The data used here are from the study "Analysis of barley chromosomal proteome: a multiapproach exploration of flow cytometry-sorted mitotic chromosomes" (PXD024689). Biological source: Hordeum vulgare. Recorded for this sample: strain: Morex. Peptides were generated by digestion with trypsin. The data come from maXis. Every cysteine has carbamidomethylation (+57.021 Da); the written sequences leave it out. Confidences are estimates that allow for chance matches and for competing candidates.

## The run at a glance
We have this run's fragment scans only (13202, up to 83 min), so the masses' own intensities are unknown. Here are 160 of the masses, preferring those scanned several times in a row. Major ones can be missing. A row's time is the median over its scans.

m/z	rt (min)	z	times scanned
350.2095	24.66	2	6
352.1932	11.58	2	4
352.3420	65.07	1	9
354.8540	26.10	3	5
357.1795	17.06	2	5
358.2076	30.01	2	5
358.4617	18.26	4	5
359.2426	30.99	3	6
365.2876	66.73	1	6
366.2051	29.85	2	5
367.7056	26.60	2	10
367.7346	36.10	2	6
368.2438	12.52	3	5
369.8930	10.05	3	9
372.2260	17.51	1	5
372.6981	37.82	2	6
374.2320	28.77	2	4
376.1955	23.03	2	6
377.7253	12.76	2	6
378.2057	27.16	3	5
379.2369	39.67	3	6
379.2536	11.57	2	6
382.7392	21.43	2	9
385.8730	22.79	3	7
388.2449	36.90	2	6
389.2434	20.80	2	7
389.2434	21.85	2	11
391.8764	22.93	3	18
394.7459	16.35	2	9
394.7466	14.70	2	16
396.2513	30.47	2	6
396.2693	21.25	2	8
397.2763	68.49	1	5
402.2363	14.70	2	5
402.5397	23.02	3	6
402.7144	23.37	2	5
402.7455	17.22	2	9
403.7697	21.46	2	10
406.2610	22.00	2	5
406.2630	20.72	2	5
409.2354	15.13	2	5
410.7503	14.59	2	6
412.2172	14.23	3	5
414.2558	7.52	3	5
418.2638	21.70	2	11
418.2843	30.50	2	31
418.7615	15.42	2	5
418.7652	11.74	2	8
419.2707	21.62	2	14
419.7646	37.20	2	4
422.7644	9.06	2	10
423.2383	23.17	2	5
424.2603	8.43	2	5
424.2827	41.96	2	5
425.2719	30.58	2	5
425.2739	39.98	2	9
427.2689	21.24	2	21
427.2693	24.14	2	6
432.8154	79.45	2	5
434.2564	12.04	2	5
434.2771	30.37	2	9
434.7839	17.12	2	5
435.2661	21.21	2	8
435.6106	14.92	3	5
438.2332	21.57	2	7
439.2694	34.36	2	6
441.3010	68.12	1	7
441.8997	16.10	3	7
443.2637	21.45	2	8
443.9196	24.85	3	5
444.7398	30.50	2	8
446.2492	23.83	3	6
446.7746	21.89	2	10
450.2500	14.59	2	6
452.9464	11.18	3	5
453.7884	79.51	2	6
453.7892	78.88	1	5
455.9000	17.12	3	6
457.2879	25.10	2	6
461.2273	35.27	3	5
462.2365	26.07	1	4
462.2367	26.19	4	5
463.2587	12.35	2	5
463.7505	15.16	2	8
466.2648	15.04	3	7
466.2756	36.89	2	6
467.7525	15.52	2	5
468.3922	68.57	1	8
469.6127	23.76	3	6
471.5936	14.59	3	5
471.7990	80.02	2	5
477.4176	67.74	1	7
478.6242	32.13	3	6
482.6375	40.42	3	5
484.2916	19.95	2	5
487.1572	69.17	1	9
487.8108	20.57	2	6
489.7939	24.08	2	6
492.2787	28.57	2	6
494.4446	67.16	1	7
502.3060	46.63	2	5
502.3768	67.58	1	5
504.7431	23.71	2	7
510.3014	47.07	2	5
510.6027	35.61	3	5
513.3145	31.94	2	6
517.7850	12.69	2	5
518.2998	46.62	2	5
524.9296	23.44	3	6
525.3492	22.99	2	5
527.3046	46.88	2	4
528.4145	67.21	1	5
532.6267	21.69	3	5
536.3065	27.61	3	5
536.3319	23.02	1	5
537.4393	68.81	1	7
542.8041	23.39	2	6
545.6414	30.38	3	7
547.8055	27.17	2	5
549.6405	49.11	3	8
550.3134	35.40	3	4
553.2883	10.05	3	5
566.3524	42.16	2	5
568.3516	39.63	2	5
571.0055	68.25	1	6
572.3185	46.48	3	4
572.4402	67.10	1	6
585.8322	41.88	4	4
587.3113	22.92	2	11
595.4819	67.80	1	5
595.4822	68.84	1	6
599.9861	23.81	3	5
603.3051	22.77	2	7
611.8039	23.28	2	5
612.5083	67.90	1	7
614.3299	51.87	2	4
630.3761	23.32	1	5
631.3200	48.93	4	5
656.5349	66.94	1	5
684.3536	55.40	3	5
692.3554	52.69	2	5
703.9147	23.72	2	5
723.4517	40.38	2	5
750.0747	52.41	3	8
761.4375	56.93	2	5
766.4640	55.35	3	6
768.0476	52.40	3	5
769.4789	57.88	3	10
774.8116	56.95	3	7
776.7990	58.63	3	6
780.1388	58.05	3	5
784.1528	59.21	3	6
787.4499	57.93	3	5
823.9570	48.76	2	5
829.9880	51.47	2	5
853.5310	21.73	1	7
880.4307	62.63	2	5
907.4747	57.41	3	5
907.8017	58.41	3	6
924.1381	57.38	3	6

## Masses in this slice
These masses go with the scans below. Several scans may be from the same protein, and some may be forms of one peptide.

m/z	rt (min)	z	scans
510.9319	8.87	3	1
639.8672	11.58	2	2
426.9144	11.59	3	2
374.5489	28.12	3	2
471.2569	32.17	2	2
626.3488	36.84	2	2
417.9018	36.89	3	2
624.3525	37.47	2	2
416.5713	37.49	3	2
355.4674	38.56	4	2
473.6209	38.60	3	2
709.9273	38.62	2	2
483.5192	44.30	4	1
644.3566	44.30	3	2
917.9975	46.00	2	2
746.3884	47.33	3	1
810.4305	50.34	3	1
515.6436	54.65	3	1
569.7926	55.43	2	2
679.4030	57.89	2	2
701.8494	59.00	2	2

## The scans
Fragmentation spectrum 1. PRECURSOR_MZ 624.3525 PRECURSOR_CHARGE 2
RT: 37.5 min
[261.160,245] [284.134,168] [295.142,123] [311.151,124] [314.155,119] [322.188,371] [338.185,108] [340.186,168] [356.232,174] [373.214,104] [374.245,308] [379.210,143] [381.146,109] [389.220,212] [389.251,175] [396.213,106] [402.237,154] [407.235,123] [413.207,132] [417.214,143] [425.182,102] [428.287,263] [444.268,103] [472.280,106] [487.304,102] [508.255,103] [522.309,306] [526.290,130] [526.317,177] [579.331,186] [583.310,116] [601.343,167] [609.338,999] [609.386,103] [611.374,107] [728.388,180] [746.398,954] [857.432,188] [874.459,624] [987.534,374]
Peak identities: b2 (261.160); y2 (322.188); b3-H2O (356.232); b3 (374.245); internal IQH (379.210); internal FIQ (389.220); y4 (522.309); y5 (609.338); y6-H2O (728.388); y6 (746.398); y7-NH3 (857.432); y7 (874.459); y8 (987.534)
Candidate: IFIQHSSLFR
Posterior probability: 0.99
Source protein: Sulfotransferase (LOC123428269, A0A8I6WX28)

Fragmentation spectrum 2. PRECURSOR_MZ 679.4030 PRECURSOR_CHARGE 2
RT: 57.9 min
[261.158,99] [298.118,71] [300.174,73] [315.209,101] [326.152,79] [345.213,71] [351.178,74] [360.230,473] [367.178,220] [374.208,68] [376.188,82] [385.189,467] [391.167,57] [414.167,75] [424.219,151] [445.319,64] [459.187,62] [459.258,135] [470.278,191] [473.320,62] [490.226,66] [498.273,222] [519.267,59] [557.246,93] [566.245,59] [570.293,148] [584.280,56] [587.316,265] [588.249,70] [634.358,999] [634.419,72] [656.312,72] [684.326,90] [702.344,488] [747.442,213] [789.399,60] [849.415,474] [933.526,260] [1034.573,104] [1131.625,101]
Peak identities: y3 (261.158); internal PTW-H2O (367.178); internal PLY (374.208); internal PTW (385.189); y4 (424.219); internal LPTW (498.273); y6 (634.358); y7 (747.442); y8 (933.526); y9 (1034.573); y10 (1131.625)
Candidate: LLPTWIPLYGGK
Posterior probability: 0.99
Source protein: Glutathione S-transferase (F2DHN9)

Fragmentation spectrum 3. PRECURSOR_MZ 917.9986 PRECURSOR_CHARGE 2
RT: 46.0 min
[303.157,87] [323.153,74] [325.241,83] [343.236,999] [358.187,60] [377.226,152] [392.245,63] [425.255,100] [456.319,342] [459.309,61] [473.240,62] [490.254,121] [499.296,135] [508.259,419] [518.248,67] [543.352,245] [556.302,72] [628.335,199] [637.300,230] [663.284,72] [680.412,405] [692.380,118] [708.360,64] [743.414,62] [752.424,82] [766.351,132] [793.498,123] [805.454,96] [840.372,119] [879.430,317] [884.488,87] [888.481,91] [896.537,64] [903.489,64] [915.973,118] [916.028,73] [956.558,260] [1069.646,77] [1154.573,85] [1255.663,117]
Peak identities: y3 (343.236); b3 (377.226); y4 (456.319); b4-H2O (490.254); b4 (508.259); y5 (543.352); b5 (637.300); y6 (680.412); b6 (766.351); y7 (793.498); b7 (879.430); y8 (956.558); y9 (1069.646)
Candidate: FTKMEEIYLHSLPVK
Posterior probability: 0.99
Source protein: Predicted protein (F2D448)

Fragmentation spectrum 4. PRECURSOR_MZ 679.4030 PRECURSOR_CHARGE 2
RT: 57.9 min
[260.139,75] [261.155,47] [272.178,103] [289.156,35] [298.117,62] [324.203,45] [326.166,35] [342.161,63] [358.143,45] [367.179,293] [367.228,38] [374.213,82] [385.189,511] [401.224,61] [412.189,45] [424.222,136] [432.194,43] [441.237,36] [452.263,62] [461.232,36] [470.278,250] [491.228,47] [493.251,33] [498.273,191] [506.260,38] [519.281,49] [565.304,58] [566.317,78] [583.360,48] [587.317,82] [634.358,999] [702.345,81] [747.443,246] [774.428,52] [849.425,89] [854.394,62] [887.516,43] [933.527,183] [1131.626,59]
The same precursor as scan 2 and at about the same time. The peaks in common include scan 2's y3, y4, y6, y7, y8 and y10.
Peak identities: y3 (261.155); internal PTW-H2O (367.179); internal PTW (385.189); internal TWI (401.224); y4 (424.222); internal LPTW (498.273); y10++ (566.317); y6 (634.358); y7 (747.443); y8 (933.527); y10 (1131.626)
Candidate: LLPTWIPLYGGK
Posterior probability: 0.99
Source protein: Glutathione S-transferase (F2DHN9)

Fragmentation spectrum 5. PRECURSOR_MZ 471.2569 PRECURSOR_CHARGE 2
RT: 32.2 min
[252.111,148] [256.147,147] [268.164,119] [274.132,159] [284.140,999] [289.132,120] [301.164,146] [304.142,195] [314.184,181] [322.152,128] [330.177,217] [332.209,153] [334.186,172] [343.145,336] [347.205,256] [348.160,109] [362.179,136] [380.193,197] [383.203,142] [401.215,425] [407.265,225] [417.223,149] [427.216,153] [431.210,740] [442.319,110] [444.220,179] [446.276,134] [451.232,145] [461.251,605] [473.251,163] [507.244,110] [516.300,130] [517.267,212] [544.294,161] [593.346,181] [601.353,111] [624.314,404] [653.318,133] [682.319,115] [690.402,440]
Peak identities: b2 (252.111); y3 (407.265); y4 (593.346); b5 (682.319); y5 (690.402)
Candidate: NHPWFLK
Posterior probability: 0.90
Source protein: non-specific serine/threonine protein kinase (LOC123447791, F2DII1)

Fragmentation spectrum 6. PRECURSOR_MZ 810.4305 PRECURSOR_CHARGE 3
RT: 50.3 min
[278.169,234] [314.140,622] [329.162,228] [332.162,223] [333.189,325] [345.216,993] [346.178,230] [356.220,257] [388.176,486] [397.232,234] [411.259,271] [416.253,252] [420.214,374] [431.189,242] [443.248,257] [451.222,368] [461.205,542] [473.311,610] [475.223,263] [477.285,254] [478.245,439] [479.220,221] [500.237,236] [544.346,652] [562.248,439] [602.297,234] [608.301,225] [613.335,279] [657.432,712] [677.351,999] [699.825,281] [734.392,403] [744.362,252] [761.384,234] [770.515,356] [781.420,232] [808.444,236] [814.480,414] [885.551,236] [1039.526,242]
Peak identities: b3-H2O (314.140); internal APY (332.162); y3 (345.216); b6-NH3++ (346.178); a4 (451.222); b4-H2O (461.205); y4 (473.311); b4 (479.220); y5 (544.346); b5-H2O (562.248); y6 (657.432); b7-H2O (761.384); y7 (770.515); y8 (885.551); b9 (1039.526)
Candidate: ETTFTKAPYQEFTDILAKPTK
Posterior probability: 0.90
Source protein: Predicted protein (F2D448)

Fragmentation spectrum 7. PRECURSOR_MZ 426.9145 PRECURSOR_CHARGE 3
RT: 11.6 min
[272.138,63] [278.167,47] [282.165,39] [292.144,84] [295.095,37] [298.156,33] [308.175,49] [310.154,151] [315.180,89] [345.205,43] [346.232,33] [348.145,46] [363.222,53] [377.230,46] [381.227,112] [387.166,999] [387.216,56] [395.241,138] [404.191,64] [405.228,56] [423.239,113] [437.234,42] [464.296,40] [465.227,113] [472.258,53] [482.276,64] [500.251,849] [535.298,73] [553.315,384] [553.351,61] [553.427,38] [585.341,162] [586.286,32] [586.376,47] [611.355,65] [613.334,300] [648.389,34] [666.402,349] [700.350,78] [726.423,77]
Peak identities: b2 (272.138); internal ATH-H2O (292.144); internal ATH (310.154); y3 (381.227); b3 (387.166); internal LATH (423.239); a4 (472.258); y4 (482.276); b4 (500.251); y5-H2O (535.298); y5 (553.315); a5 (585.341); b5 (613.334); y6-H2O (648.389); y6 (666.402); b6 (726.423)
Candidate: RDDIILATHPK
Posterior probability: 0.99
Source protein: Sulfotransferase (LOC123428269, A0A8I6WX28)

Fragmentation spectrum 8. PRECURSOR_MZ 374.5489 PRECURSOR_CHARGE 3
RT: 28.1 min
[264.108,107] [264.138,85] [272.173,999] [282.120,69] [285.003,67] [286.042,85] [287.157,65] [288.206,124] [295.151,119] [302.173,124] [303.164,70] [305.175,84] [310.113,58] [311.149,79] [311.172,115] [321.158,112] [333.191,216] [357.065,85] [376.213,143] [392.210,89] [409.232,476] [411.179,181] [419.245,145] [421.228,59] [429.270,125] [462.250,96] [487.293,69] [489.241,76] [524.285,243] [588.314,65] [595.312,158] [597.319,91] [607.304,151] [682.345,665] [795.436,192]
Peak identities: y2 (272.173); y3-NH3 (392.210); y3 (409.232); internal SWH (411.179); y7++ (462.250); y4 (595.312); y5 (682.345); y6 (795.436)
Candidate: VVQLSWHPR
Posterior probability: 0.99
Source protein: procollagen-proline 4-dioxygenase (LOC123428378, A0A8I6WRJ2)

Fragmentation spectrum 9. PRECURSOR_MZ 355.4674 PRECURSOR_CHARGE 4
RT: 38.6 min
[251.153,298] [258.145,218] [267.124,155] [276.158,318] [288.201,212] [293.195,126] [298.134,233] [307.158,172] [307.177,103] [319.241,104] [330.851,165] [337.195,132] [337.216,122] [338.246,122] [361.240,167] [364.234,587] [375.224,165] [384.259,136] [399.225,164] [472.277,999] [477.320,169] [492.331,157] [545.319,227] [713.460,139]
Peak identities: y2-H2O (258.145); y2 (276.158); internal LLH (364.234); y3 (375.224); y4 (472.277); internal LLLH (477.320); internal LHLK (492.331); y6 (713.460)
Candidate: DNLLLHLKPVEK
Posterior probability: 0.85
Source protein: Acyl-[acyl-carrier-protein] desaturase (LOC123445226, A0A8I6WVQ0)

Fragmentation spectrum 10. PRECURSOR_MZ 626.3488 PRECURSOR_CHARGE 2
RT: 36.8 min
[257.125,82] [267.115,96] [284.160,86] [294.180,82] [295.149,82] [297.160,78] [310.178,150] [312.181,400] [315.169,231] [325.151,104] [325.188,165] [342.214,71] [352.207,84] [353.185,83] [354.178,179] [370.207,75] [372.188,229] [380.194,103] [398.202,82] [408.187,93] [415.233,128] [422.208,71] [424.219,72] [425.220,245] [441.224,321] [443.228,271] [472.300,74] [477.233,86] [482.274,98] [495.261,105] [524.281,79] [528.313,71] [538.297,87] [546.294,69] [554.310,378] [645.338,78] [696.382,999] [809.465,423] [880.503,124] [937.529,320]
Peak identities: internal QGA (257.125); y2-NH3 (295.149); b3-H2O (297.160); y2 (312.181); b3 (315.169); b4-H2O (354.178); b4 (372.188); internal IEH (380.194); a5 (415.233); b5-H2O (425.220); y3 (441.224); b5 (443.228); b6-H2O (538.297); y4 (554.310); y6 (696.382); y7 (809.465); y8 (880.503); y9 (937.529)
Candidate: SVQGAIAAIEHR
Posterior probability: 0.99
Source protein: Glutamine amidotransferase (F2D4K4)

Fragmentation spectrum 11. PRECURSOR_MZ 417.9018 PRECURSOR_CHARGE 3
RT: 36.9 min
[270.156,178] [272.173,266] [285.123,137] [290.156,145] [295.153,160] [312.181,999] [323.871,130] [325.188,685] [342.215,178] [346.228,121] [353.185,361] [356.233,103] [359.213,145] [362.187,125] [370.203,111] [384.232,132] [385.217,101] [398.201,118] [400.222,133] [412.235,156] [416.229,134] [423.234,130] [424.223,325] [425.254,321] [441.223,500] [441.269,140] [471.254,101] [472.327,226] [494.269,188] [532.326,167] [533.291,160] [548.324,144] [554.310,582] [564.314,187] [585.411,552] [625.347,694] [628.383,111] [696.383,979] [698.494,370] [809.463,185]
The same neutral mass as scan 10, at another charge and at about the same time. The peaks in common include that scan's y2, y3, y4, y6 and y7.
Peak identities: y2-NH3 (295.153); y2 (312.181); y3 (441.223); y10++ (533.291); y4 (554.310); y5 (625.347); y6 (696.383); y7 (809.463)
Candidate: SVQGAIAAIEHR
Posterior probability: 0.99
Source protein: Glutamine amidotransferase (F2D4K4)

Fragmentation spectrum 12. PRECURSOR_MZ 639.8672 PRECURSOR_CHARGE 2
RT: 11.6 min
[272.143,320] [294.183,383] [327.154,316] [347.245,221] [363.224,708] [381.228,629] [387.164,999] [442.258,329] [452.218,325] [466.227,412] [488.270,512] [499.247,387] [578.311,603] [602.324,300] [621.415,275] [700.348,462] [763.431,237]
Peak identities: y3 (381.228); b3 (387.164)
Candidate: RDDIILATHPK
Posterior probability: 0.60
Source protein: Sulfotransferase (LOC123428269, A0A8I6WX28), if the peptide is right

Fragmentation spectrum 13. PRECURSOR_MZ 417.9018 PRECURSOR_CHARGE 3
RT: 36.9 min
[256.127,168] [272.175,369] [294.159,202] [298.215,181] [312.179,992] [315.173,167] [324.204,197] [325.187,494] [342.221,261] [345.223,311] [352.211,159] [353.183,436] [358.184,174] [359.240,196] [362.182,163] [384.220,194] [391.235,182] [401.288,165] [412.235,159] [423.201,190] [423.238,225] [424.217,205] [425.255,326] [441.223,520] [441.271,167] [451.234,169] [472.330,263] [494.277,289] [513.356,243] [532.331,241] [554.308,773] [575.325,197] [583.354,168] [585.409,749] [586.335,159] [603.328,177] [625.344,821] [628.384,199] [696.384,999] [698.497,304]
Same precursor as scan 11 and at about the same time. The peaks in common include scan 11's y2, y3, y4, y5 and y6.
Peak identities: y2 (312.179); y3 (441.223); internal AIEH (451.234); y4 (554.308); y5 (625.344); y6 (696.384)
Candidate: SVQGAIAAIEHR
Posterior probability: 0.90
Source protein: Glutamine amidotransferase (F2D4K4)

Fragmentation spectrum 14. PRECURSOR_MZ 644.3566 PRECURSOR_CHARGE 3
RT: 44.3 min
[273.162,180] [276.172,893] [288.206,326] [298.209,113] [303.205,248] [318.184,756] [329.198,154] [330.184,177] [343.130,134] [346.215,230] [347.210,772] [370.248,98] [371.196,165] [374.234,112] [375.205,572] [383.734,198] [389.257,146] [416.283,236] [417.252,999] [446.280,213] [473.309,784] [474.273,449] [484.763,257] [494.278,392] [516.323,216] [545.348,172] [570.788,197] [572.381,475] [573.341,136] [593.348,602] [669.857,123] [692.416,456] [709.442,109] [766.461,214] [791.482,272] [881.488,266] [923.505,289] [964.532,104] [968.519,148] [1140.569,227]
Peak identities: b2 (276.172); y3 (303.205); internal AFV (318.184); b3-H2O (329.198); b3-NH3 (330.184); internal FVV (346.215); b3 (347.210); internal VVGD (371.196); y8++ (383.734); internal AFVV (417.252); internal KAFV (446.280); y5 (473.309); y10++ (484.763); b4 (494.278); y12++ (570.788); y6 (572.381); b5 (593.348); y14++ (669.857); b6 (692.416); y7 (709.442); y8 (766.461); b7 (791.482); y9 (881.488); y10 (968.519); y12 (1140.569)
Candidate: FKAFVVVGDSN[+0.9840]GHVGLGVK
Posterior probability: 0.99
Source protein: Predicted protein (F2D448)

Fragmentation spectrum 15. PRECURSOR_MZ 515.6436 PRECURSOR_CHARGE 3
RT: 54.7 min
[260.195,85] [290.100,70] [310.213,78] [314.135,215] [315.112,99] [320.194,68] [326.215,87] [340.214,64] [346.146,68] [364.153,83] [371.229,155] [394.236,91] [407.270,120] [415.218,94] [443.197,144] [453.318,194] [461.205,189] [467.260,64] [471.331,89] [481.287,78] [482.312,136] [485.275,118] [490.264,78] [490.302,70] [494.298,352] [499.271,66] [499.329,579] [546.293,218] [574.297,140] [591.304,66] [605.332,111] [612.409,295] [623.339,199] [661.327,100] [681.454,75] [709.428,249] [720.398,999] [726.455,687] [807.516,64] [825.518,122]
Peak identities: y2 (260.195); internal PES (314.135); internal ESF (364.153); internal LGSI (371.229); y3 (407.270); internal PESF (461.205); y8++ (467.260); a5 (471.331); y4 (494.298); b5 (499.329); y5-H2O (605.332); b6 (612.409); y5 (623.339); b7-NH3 (709.428); y6 (720.398); b7 (726.455); b8-H2O (807.516); b8 (825.518)
Candidate: KLGSILNVPESFLK
Posterior probability: 0.99
Source protein: Glutamine amidotransferase (F2D4K4)

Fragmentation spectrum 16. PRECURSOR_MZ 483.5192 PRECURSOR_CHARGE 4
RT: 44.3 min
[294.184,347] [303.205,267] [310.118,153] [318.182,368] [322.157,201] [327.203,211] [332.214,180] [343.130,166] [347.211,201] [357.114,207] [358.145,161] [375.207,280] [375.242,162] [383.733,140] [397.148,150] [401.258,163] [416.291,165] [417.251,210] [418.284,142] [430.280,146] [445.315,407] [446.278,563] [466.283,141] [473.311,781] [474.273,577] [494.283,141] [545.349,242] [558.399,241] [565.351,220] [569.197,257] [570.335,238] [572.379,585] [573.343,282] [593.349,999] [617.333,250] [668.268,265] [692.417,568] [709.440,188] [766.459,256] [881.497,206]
Same neutral mass as scan 14, at another charge and at about the same time. Recurring here: scan 14's b6, y3, y5, y6, y7, y8, y8++ and y9.
Peak identities: y3 (303.205); internal N[+0.9840]GH (310.118); internal AFV (318.182); internal VGLG (327.203); b3 (347.211); y8++ (383.733); internal SN[+0.9840]GH (397.148); y4 (416.291); internal AFVV (417.251); internal KAFV (446.278); a4 (466.283); y5 (473.311); b4 (494.283); a5 (565.351); y6 (572.379); b5 (593.349); b6 (692.417); y7 (709.440); y8 (766.459); y9 (881.497)
Candidate: FKAFVVVGDSN[+0.9840]GHVGLGVK
Posterior probability: 0.95
Source protein: Predicted protein (F2D448)

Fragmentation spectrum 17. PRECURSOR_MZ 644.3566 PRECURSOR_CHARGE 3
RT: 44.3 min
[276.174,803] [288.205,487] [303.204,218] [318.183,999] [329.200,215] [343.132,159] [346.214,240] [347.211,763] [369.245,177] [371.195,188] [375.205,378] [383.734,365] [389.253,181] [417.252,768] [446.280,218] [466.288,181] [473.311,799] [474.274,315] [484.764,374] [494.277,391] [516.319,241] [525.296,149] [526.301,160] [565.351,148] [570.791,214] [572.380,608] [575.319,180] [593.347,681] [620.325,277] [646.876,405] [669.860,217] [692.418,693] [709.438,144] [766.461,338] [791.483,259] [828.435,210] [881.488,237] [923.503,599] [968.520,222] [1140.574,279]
Same precursor as scan 14 and at about the same time. The peaks in common include scan 14's y8, y8++, y9, y10, y10++, y12, y12++ and y14++.
Peak identities: b2 (276.174); y3 (303.204); internal AFV (318.183); b3-H2O (329.200); internal FVV (346.214); b3 (347.211); internal VVGD (371.195); y8++ (383.734); internal AFVV (417.252); internal KAFV (446.280); y5 (473.311); y10++ (484.764); b4 (494.277); a5 (565.351); y12++ (570.791); y6 (572.380); b5 (593.347); y13++ (620.325); y14++ (669.860); b6 (692.418); y7 (709.438); y8 (766.461); b7 (791.483); y17++ (828.435); y9 (881.488); y10 (968.520); y12 (1140.574)
Candidate: FKAFVVVGDSN[+0.9840]GHVGLGVK
Posterior probability: 0.99
Source protein: Predicted protein (F2D448)

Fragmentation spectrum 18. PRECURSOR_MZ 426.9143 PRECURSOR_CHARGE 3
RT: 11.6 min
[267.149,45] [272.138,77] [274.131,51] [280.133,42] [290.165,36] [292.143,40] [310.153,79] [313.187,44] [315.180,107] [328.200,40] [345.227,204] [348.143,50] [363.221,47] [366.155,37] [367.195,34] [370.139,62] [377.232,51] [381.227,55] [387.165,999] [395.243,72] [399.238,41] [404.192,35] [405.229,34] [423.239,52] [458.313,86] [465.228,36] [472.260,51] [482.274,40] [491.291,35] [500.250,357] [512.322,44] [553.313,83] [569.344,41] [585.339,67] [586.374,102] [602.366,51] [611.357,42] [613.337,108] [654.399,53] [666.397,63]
Same precursor as scan 7 and at about the same time. Shared peaks include that scan's b2, b3, b4, b5, y3, y4, y5 and y6.
Peak identities: b2 (272.138); internal ATH-H2O (292.143); internal ATH (310.153); b3-NH3 (370.139); y3 (381.227); b3 (387.165); internal LATH (423.239); y4 (482.274); b4 (500.250); y5 (553.313); a5 (585.339); b5 (613.337); y6 (666.397)
Candidate: RDDIILATHPK
Posterior probability: 0.99
Source protein: Sulfotransferase (LOC123428269, A0A8I6WX28)

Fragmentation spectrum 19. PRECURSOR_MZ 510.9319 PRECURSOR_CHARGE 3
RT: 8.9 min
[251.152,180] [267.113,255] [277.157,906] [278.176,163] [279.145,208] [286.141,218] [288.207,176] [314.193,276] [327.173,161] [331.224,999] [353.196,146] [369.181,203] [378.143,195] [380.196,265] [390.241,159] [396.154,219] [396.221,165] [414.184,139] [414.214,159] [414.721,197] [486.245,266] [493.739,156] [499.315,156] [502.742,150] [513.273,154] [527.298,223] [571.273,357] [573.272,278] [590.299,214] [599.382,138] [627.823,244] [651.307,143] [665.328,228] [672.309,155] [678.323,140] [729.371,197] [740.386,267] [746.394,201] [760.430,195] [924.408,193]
Peak identities: internal LH (251.152); internal HE (267.113); b2 (277.157); internal EGV (286.141); y2-NH3 (314.193); y2 (331.224); internal HEE-H2O (378.143); internal LHE (380.196); b3 (390.241); internal HEE (396.154); internal YLH (414.214); y4-NH3 (486.245); y9-H2O++ (493.739); y9++ (502.742); b4 (527.298); y10++ (571.273); y5-NH3 (573.272); y5 (590.299); y11++ (627.823); y7-NH3 (729.371); y7 (746.394)
Candidate: IYLHEEGVSGDRR
Posterior probability: 0.99
Source protein: Major facilitator superfamily (MFS) profile domain-containing protein (LOC123437395, A0A8I6WJI8)

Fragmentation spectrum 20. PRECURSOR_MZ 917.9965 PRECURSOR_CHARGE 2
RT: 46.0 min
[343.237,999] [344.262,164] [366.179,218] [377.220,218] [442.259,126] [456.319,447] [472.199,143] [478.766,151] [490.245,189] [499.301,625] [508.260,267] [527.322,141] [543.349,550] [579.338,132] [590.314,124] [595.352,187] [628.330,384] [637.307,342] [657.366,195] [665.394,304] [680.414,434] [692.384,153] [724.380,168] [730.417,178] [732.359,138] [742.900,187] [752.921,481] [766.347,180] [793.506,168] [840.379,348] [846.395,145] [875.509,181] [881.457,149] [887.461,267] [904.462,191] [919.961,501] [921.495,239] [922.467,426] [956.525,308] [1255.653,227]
Same precursor as scan 3 and at about the same time. Recurring here: scan 3's b4, b5, b6, y3, y4, y5, y6 and y7.
Peak identities: y3 (343.237); b3 (377.220); y4 (456.319); b4-H2O (490.245); b4 (508.260); y5 (543.349); b5 (637.307); y6 (680.414); b6 (766.347); y7 (793.506)
Candidate: FTKMEEIYLHSLPVK
Posterior probability: 0.99
Source protein: Predicted protein (F2D448)

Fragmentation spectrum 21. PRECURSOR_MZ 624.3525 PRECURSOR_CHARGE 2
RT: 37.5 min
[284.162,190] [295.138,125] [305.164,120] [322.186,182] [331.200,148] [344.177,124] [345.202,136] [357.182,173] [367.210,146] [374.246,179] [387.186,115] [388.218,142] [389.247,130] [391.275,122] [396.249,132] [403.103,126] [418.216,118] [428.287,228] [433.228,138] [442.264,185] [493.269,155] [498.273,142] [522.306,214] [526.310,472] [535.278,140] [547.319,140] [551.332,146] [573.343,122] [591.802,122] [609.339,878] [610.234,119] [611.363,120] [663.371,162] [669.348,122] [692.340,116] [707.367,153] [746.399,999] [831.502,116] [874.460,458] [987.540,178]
Same precursor as scan 1 and at about the same time. Shared peaks include that scan's b3, y2, y4, y5, y6, y7 and y8.
Peak identities: y2-NH3 (305.164); y2 (322.186); b3 (374.246); y4 (522.306); y5 (609.339); y6 (746.399); y7 (874.460); y8 (987.540)
Candidate: IFIQHSSLFR
Posterior probability: 0.99
Source protein: Sulfotransferase (LOC123428269, A0A8I6WX28)

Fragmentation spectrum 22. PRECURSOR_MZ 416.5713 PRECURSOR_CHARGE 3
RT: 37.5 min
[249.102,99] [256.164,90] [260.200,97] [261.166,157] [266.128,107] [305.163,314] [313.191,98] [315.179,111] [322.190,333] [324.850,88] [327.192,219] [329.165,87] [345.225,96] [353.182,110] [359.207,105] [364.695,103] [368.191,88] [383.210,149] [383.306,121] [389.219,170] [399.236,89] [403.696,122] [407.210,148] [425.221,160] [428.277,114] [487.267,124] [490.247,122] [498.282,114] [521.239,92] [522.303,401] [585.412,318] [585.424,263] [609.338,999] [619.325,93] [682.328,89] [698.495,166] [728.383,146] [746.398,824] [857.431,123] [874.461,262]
The same neutral mass as scan 1, in a different charge state and at about the same time. Shared peaks include that scan's y2, y4, y5, y6 and y7.
Peak identities: internal QH (266.128); y2-NH3 (305.163); y2 (322.190); y6-H2O++ (364.695); internal FIQ (389.219); b7++ (407.210); y4 (522.303); y5 (609.338); y6-H2O (728.383); y6 (746.398); y7-NH3 (857.431); y7 (874.461)
Candidate: IFIQHSSLFR
Posterior probability: 0.99
Source protein: Sulfotransferase (LOC123428269, A0A8I6WX28)

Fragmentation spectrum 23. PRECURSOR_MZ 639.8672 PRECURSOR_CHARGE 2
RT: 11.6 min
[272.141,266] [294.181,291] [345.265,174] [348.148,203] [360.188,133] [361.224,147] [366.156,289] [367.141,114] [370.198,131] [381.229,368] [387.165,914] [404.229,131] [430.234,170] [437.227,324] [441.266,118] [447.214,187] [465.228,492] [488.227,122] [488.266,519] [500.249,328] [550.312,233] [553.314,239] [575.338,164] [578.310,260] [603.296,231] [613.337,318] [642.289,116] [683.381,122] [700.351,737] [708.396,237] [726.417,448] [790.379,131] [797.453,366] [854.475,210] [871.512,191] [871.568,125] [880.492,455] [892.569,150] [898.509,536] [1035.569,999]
The same neutral mass as scan 18, in a different charge state and at about the same time. The peaks in common include that scan's b2, b3, b4, b5, y3 and y5.
Peak identities: b2 (272.141); y3 (381.229); b3 (387.165); b4 (500.249); y5 (553.314); b5 (613.337); b6 (726.417); b7 (797.453); b8-H2O (880.492); y8 (892.569); b8 (898.509); b9 (1035.569)
Candidate: RDDIILATHPK
Posterior probability: 0.99
Source protein: Sulfotransferase (LOC123428269, A0A8I6WX28)

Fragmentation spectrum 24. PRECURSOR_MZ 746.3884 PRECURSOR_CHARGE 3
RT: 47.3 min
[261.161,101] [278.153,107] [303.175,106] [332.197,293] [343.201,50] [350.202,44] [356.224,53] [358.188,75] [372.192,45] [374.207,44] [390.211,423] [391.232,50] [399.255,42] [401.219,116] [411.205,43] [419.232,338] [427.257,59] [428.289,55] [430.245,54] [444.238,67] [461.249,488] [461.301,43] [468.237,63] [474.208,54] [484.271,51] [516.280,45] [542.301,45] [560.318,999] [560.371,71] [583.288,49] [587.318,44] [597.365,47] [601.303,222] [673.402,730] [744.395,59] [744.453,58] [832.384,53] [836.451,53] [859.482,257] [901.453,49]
Peak identities: b2 (261.161); y2 (303.175); b3 (332.197); internal AGKD (372.192); y3 (390.211); b4-H2O (401.219); b4 (419.232); y7++ (430.245); b9++ (444.238); y4 (461.249); b5 (516.280); y5-H2O (542.301); y5 (560.318); b6 (587.318); y6 (673.402); y7 (859.482); y16-NH3++ (901.453)
Candidate: FLASPAGKDEYAQWIVASQR
Posterior probability: 0.99
Source protein: NADPH--cytochrome P450 reductase (LOC123428095, A0A8I6XHL4)

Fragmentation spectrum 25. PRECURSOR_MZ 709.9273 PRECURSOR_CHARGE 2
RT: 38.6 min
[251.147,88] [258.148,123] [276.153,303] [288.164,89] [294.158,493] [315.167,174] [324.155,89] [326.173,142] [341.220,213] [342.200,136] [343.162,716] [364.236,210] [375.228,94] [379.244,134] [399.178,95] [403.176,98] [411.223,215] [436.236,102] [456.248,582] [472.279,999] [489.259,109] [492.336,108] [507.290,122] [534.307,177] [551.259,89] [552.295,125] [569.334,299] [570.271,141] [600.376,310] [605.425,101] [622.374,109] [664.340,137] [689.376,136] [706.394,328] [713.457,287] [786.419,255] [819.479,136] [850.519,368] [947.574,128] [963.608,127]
The same neutral mass as scan 9, at another charge and at about the same time. The peaks in common include that scan's y2, y3, y4 and y6.
Peak identities: y2-H2O (258.148); y2 (276.153); a3 (315.167); internal PVE (326.173); internal NLL (341.220); b3 (343.162); internal LLH (364.236); y3 (375.228); b4 (456.248); y4 (472.279); internal LHLK (492.336); b5 (569.334); y5 (600.376); b6-NH3 (689.376); b6 (706.394); y6 (713.457); b7 (819.479); y7 (850.519); b8 (947.574); y8 (963.608)
Candidate: DNLLLHLKPVEK
Posterior probability: 0.99
Source protein: Acyl-[acyl-carrier-protein] desaturase (LOC123445226, A0A8I6WVQ0)

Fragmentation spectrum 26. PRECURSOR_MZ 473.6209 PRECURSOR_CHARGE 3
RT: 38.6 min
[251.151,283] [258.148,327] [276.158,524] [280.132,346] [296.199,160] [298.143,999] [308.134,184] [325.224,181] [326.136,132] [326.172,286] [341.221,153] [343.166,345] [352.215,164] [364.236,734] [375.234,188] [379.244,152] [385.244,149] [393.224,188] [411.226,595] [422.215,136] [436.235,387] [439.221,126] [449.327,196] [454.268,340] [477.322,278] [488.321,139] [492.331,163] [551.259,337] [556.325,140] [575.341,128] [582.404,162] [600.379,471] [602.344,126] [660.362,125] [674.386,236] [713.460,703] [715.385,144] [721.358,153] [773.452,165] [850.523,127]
The same neutral mass as scan 25, at another charge and at about the same time. Recurring here: scan 25's b3, y2, y5, y6 and y7.
Peak identities: y2-H2O (258.148); y2 (276.158); internal KPV (325.224); b3-NH3 (326.136); internal PVE (326.172); internal NLL (341.221); b3 (343.166); internal LLH (364.236); b4-NH3 (439.221); y4-H2O (454.268); internal LLLH (477.322); internal LHLK (492.331); y5 (600.379); y6 (713.460); y7 (850.523)
Candidate: DNLLLHLKPVEK
Posterior probability: 0.90
Source protein: Acyl-[acyl-carrier-protein] desaturase (LOC123445226, A0A8I6WVQ0)

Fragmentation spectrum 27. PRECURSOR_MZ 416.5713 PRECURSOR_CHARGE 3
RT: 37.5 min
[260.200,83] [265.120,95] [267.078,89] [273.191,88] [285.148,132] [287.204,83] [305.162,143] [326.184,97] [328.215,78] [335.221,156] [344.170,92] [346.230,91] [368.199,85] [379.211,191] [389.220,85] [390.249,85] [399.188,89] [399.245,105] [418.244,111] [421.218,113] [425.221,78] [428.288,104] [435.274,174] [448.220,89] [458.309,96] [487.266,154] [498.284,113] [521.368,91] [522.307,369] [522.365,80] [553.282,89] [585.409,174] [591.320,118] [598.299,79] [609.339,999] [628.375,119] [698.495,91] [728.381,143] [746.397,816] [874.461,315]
The same precursor as scan 22 and at about the same time. The peaks in common include scan 22's y4, y5, y6 and y7.
Peak identities: y2-NH3 (305.162); internal IQH (379.211); internal FIQ (389.220); y3-NH3 (418.244); y3 (435.274); y4 (522.307); y5 (609.339); y6 (746.397); y7 (874.461)
Candidate: IFIQHSSLFR
Posterior probability: 0.99
Source protein: Sulfotransferase (LOC123428269, A0A8I6WX28)

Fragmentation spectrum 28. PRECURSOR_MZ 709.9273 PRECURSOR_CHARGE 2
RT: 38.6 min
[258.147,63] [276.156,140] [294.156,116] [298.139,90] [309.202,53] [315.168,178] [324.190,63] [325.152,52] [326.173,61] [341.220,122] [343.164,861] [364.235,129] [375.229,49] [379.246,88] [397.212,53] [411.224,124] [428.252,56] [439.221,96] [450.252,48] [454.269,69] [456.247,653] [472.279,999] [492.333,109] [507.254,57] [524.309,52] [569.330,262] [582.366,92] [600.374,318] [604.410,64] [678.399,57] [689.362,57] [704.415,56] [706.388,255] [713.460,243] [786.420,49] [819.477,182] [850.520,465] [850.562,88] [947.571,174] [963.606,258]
The same precursor as scan 25 and at about the same time. Recurring here: scan 25's b8, y2, y3, y4, y5, y6, y7 and y8.
Peak identities: y2-H2O (258.147); y2 (276.156); a3 (315.168); b3-H2O (325.152); internal PVE (326.173); internal NLL (341.220); b3 (343.164); internal LLH (364.235); y3 (375.229); internal HLK (379.246); a4 (428.252); b4-NH3 (439.221); y4-H2O (454.269); b4 (456.247); y4 (472.279); internal LHLK (492.333); b5 (569.330); y5-H2O (582.366); y5 (600.374); a6 (678.399); b6-NH3 (689.362); b6 (706.388); y6 (713.460); b7 (819.477); y7 (850.520); b8 (947.571); y8 (963.606)
Candidate: DNLLLHLKPVEK
Posterior probability: 0.99
Source protein: Acyl-[acyl-carrier-protein] desaturase (LOC123445226, A0A8I6WVQ0)

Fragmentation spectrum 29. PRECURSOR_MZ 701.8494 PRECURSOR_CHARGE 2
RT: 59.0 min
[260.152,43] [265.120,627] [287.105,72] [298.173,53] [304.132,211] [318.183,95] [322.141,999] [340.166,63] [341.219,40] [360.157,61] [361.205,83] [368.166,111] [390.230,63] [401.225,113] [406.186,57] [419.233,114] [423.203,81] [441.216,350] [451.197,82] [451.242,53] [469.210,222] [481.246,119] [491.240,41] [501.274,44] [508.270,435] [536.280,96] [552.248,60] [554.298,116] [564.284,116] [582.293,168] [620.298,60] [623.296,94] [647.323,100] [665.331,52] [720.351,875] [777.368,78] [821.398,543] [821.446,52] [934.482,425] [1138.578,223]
Peak identities: b2 (265.120); b3-H2O (304.132); internal GFL (318.183); b3 (322.141); internal PDF (360.157); internal GFLT (419.233); a4 (441.216); b4-H2O (451.197); b4 (469.210); internal YGFL (481.246); y3-NH3 (491.240); y3 (508.270); a5 (554.298); b5-H2O (564.284); b5 (582.293); y4 (623.296); b6-H2O (665.331); y5 (720.351); y6 (821.398); y7 (934.482); y9 (1138.578)
Candidate: TYGFLTPDFWR
Posterior probability: 0.99
Source protein: Predicted protein (F2D448)

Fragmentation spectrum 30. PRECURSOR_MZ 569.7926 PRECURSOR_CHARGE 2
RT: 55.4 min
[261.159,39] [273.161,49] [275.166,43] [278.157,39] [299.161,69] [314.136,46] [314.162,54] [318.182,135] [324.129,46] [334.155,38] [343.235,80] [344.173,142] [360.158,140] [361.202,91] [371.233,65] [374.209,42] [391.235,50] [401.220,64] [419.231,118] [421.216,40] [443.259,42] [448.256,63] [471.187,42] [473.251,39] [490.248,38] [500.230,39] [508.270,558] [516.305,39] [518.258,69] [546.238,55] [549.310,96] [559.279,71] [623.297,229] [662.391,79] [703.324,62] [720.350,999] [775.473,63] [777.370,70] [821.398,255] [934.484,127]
Compared with scan 29, this peptide measures about 264.11 Da lighter. Shared peaks include that scan's y3, y4, y5, y6 and y7. Moved by the same mass: that scan's b5 to 318.182 (b3 here).
Peak identities: internal FL (261.159); internal TPD (314.136); b3 (318.182); internal FW (334.155); y2-NH3 (344.173); internal PDF (360.158); y2 (361.202); a4 (391.235); b4-H2O (401.220); b4 (419.231); y3 (508.270); internal PDFW (546.238); y4 (623.297); y5-NH3 (703.324); y5 (720.350); y6 (821.398); y7 (934.484)
Candidate: GFLTPDFWR
Posterior probability: 0.99
Source protein: Predicted protein (F2D448)

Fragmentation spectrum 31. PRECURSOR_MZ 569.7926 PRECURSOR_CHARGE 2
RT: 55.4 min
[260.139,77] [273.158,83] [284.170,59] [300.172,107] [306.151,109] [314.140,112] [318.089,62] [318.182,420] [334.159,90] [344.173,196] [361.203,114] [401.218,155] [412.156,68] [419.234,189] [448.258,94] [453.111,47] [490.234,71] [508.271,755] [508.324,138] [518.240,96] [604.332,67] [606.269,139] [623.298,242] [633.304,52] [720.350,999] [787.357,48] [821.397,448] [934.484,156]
The same precursor as scan 30 and at about the same time. Recurring here: that scan's b3, b4, y2, y3, y4, y5, y6 and y7.
Peak identities: b3-H2O (300.172); b3 (318.182); internal FW (334.159); y2-NH3 (344.173); y2 (361.203); b4-H2O (401.218); b4 (419.234); y3 (508.271); y4-NH3 (606.269); y4 (623.298); y5 (720.350); y6 (821.397); y7 (934.484)
Candidate: GFLTPDFWR
Posterior probability: 0.99
Source protein: Predicted protein (F2D448)

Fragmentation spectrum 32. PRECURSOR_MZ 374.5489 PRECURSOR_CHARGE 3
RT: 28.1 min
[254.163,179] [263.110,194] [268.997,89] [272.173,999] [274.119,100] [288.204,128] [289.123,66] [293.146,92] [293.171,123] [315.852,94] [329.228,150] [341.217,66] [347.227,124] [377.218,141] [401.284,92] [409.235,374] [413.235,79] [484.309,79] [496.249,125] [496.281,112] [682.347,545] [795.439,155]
Same precursor as scan 8 and at about the same time. The peaks in common include that scan's y2, y3, y5 and y6.
Peak identities: y2-H2O (254.163); y2 (272.173); internal SW (274.119); internal VQL (341.217); y3 (409.235); y5 (682.347); y6 (795.439)
Candidate: VVQLSWHPR
Posterior probability: 0.99
Source protein: procollagen-proline 4-dioxygenase (LOC123428378, A0A8I6WRJ2)

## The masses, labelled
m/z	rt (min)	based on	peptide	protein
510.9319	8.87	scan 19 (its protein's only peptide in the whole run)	IYLHEEGVSGDRR	Major facilitator superfamily (MFS) profile domain-containing protein (A0A8I6WJI8) (rests on one peptide)
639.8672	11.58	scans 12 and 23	RDDIILATHPK	Sulfotransferase (A0A8I6WX28)
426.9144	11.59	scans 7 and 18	RDDIILATHPK	Sulfotransferase (A0A8I6WX28)
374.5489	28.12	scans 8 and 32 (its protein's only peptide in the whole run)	VVQLSWHPR	procollagen-proline 4-dioxygenase (A0A8I6WRJ2) (rests on one peptide)
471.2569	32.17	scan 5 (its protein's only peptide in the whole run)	NHPWFLK	non-specific serine/threonine protein kinase (F2DII1) (rests on one peptide)
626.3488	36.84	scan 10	SVQGAIAAIEHR	Glutamine amidotransferase (F2D4K4)
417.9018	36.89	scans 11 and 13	SVQGAIAAIEHR	Glutamine amidotransferase (F2D4K4)
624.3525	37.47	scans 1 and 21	IFIQHSSLFR	Sulfotransferase (A0A8I6WX28)
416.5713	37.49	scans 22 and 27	IFIQHSSLFR	Sulfotransferase (A0A8I6WX28)
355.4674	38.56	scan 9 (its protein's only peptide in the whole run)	DNLLLHLKPVEK	Acyl-[acyl-carrier-protein] desaturase (A0A8I6WVQ0) (rests on one peptide)
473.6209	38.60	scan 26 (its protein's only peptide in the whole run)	DNLLLHLKPVEK	Acyl-[acyl-carrier-protein] desaturase (A0A8I6WVQ0) (rests on one peptide)
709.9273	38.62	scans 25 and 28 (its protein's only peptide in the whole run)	DNLLLHLKPVEK	Acyl-[acyl-carrier-protein] desaturase (A0A8I6WVQ0) (rests on one peptide)
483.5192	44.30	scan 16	FKAFVVVGDSN[+0.9840]GHVGLGVK	Predicted protein (F2D448)
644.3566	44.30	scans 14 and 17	FKAFVVVGDSN[+0.9840]GHVGLGVK	Predicted protein (F2D448)
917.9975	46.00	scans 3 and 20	FTKMEEIYLHSLPVK	Predicted protein (F2D448)
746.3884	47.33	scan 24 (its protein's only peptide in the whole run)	FLASPAGKDEYAQWIVASQR	NADPH--cytochrome P450 reductase (A0A8I6XHL4) (rests on one peptide)
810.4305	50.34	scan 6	ETTFTKAPYQEFTDILAKPTK	Predicted protein (F2D448)
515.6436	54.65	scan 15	KLGSILNVPESFLK	Glutamine amidotransferase (F2D4K4)
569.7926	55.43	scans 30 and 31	GFLTPDFWR	Predicted protein (F2D448)
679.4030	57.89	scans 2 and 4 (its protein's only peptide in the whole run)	LLPTWIPLYGGK	Glutathione S-transferase (F2DHN9) (rests on one peptide)
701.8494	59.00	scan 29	TYGFLTPDFWR	Predicted protein (F2D448)

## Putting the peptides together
- Scans 1, 7, 18, 21, 22, 23 and 27: 2 peptides of Sulfotransferase (LOC123428269, A0A8I6WX28). These scans cover residues 62-72 and 282-291 of its 325 residues. Scan 12 may belong here too.
- Scans 3, 6, 14, 16, 17, 20, 29, 30 and 31: 5 peptides of Predicted protein (F2D448). These scans cover residues 63-77, 111-129 and 234-265 of its 278 residues.
- Scans 10, 11, 13 and 15: 2 peptides of Glutamine amidotransferase (F2D4K4). These scans cover residues 167-178 and 402-415 of its 1010 residues.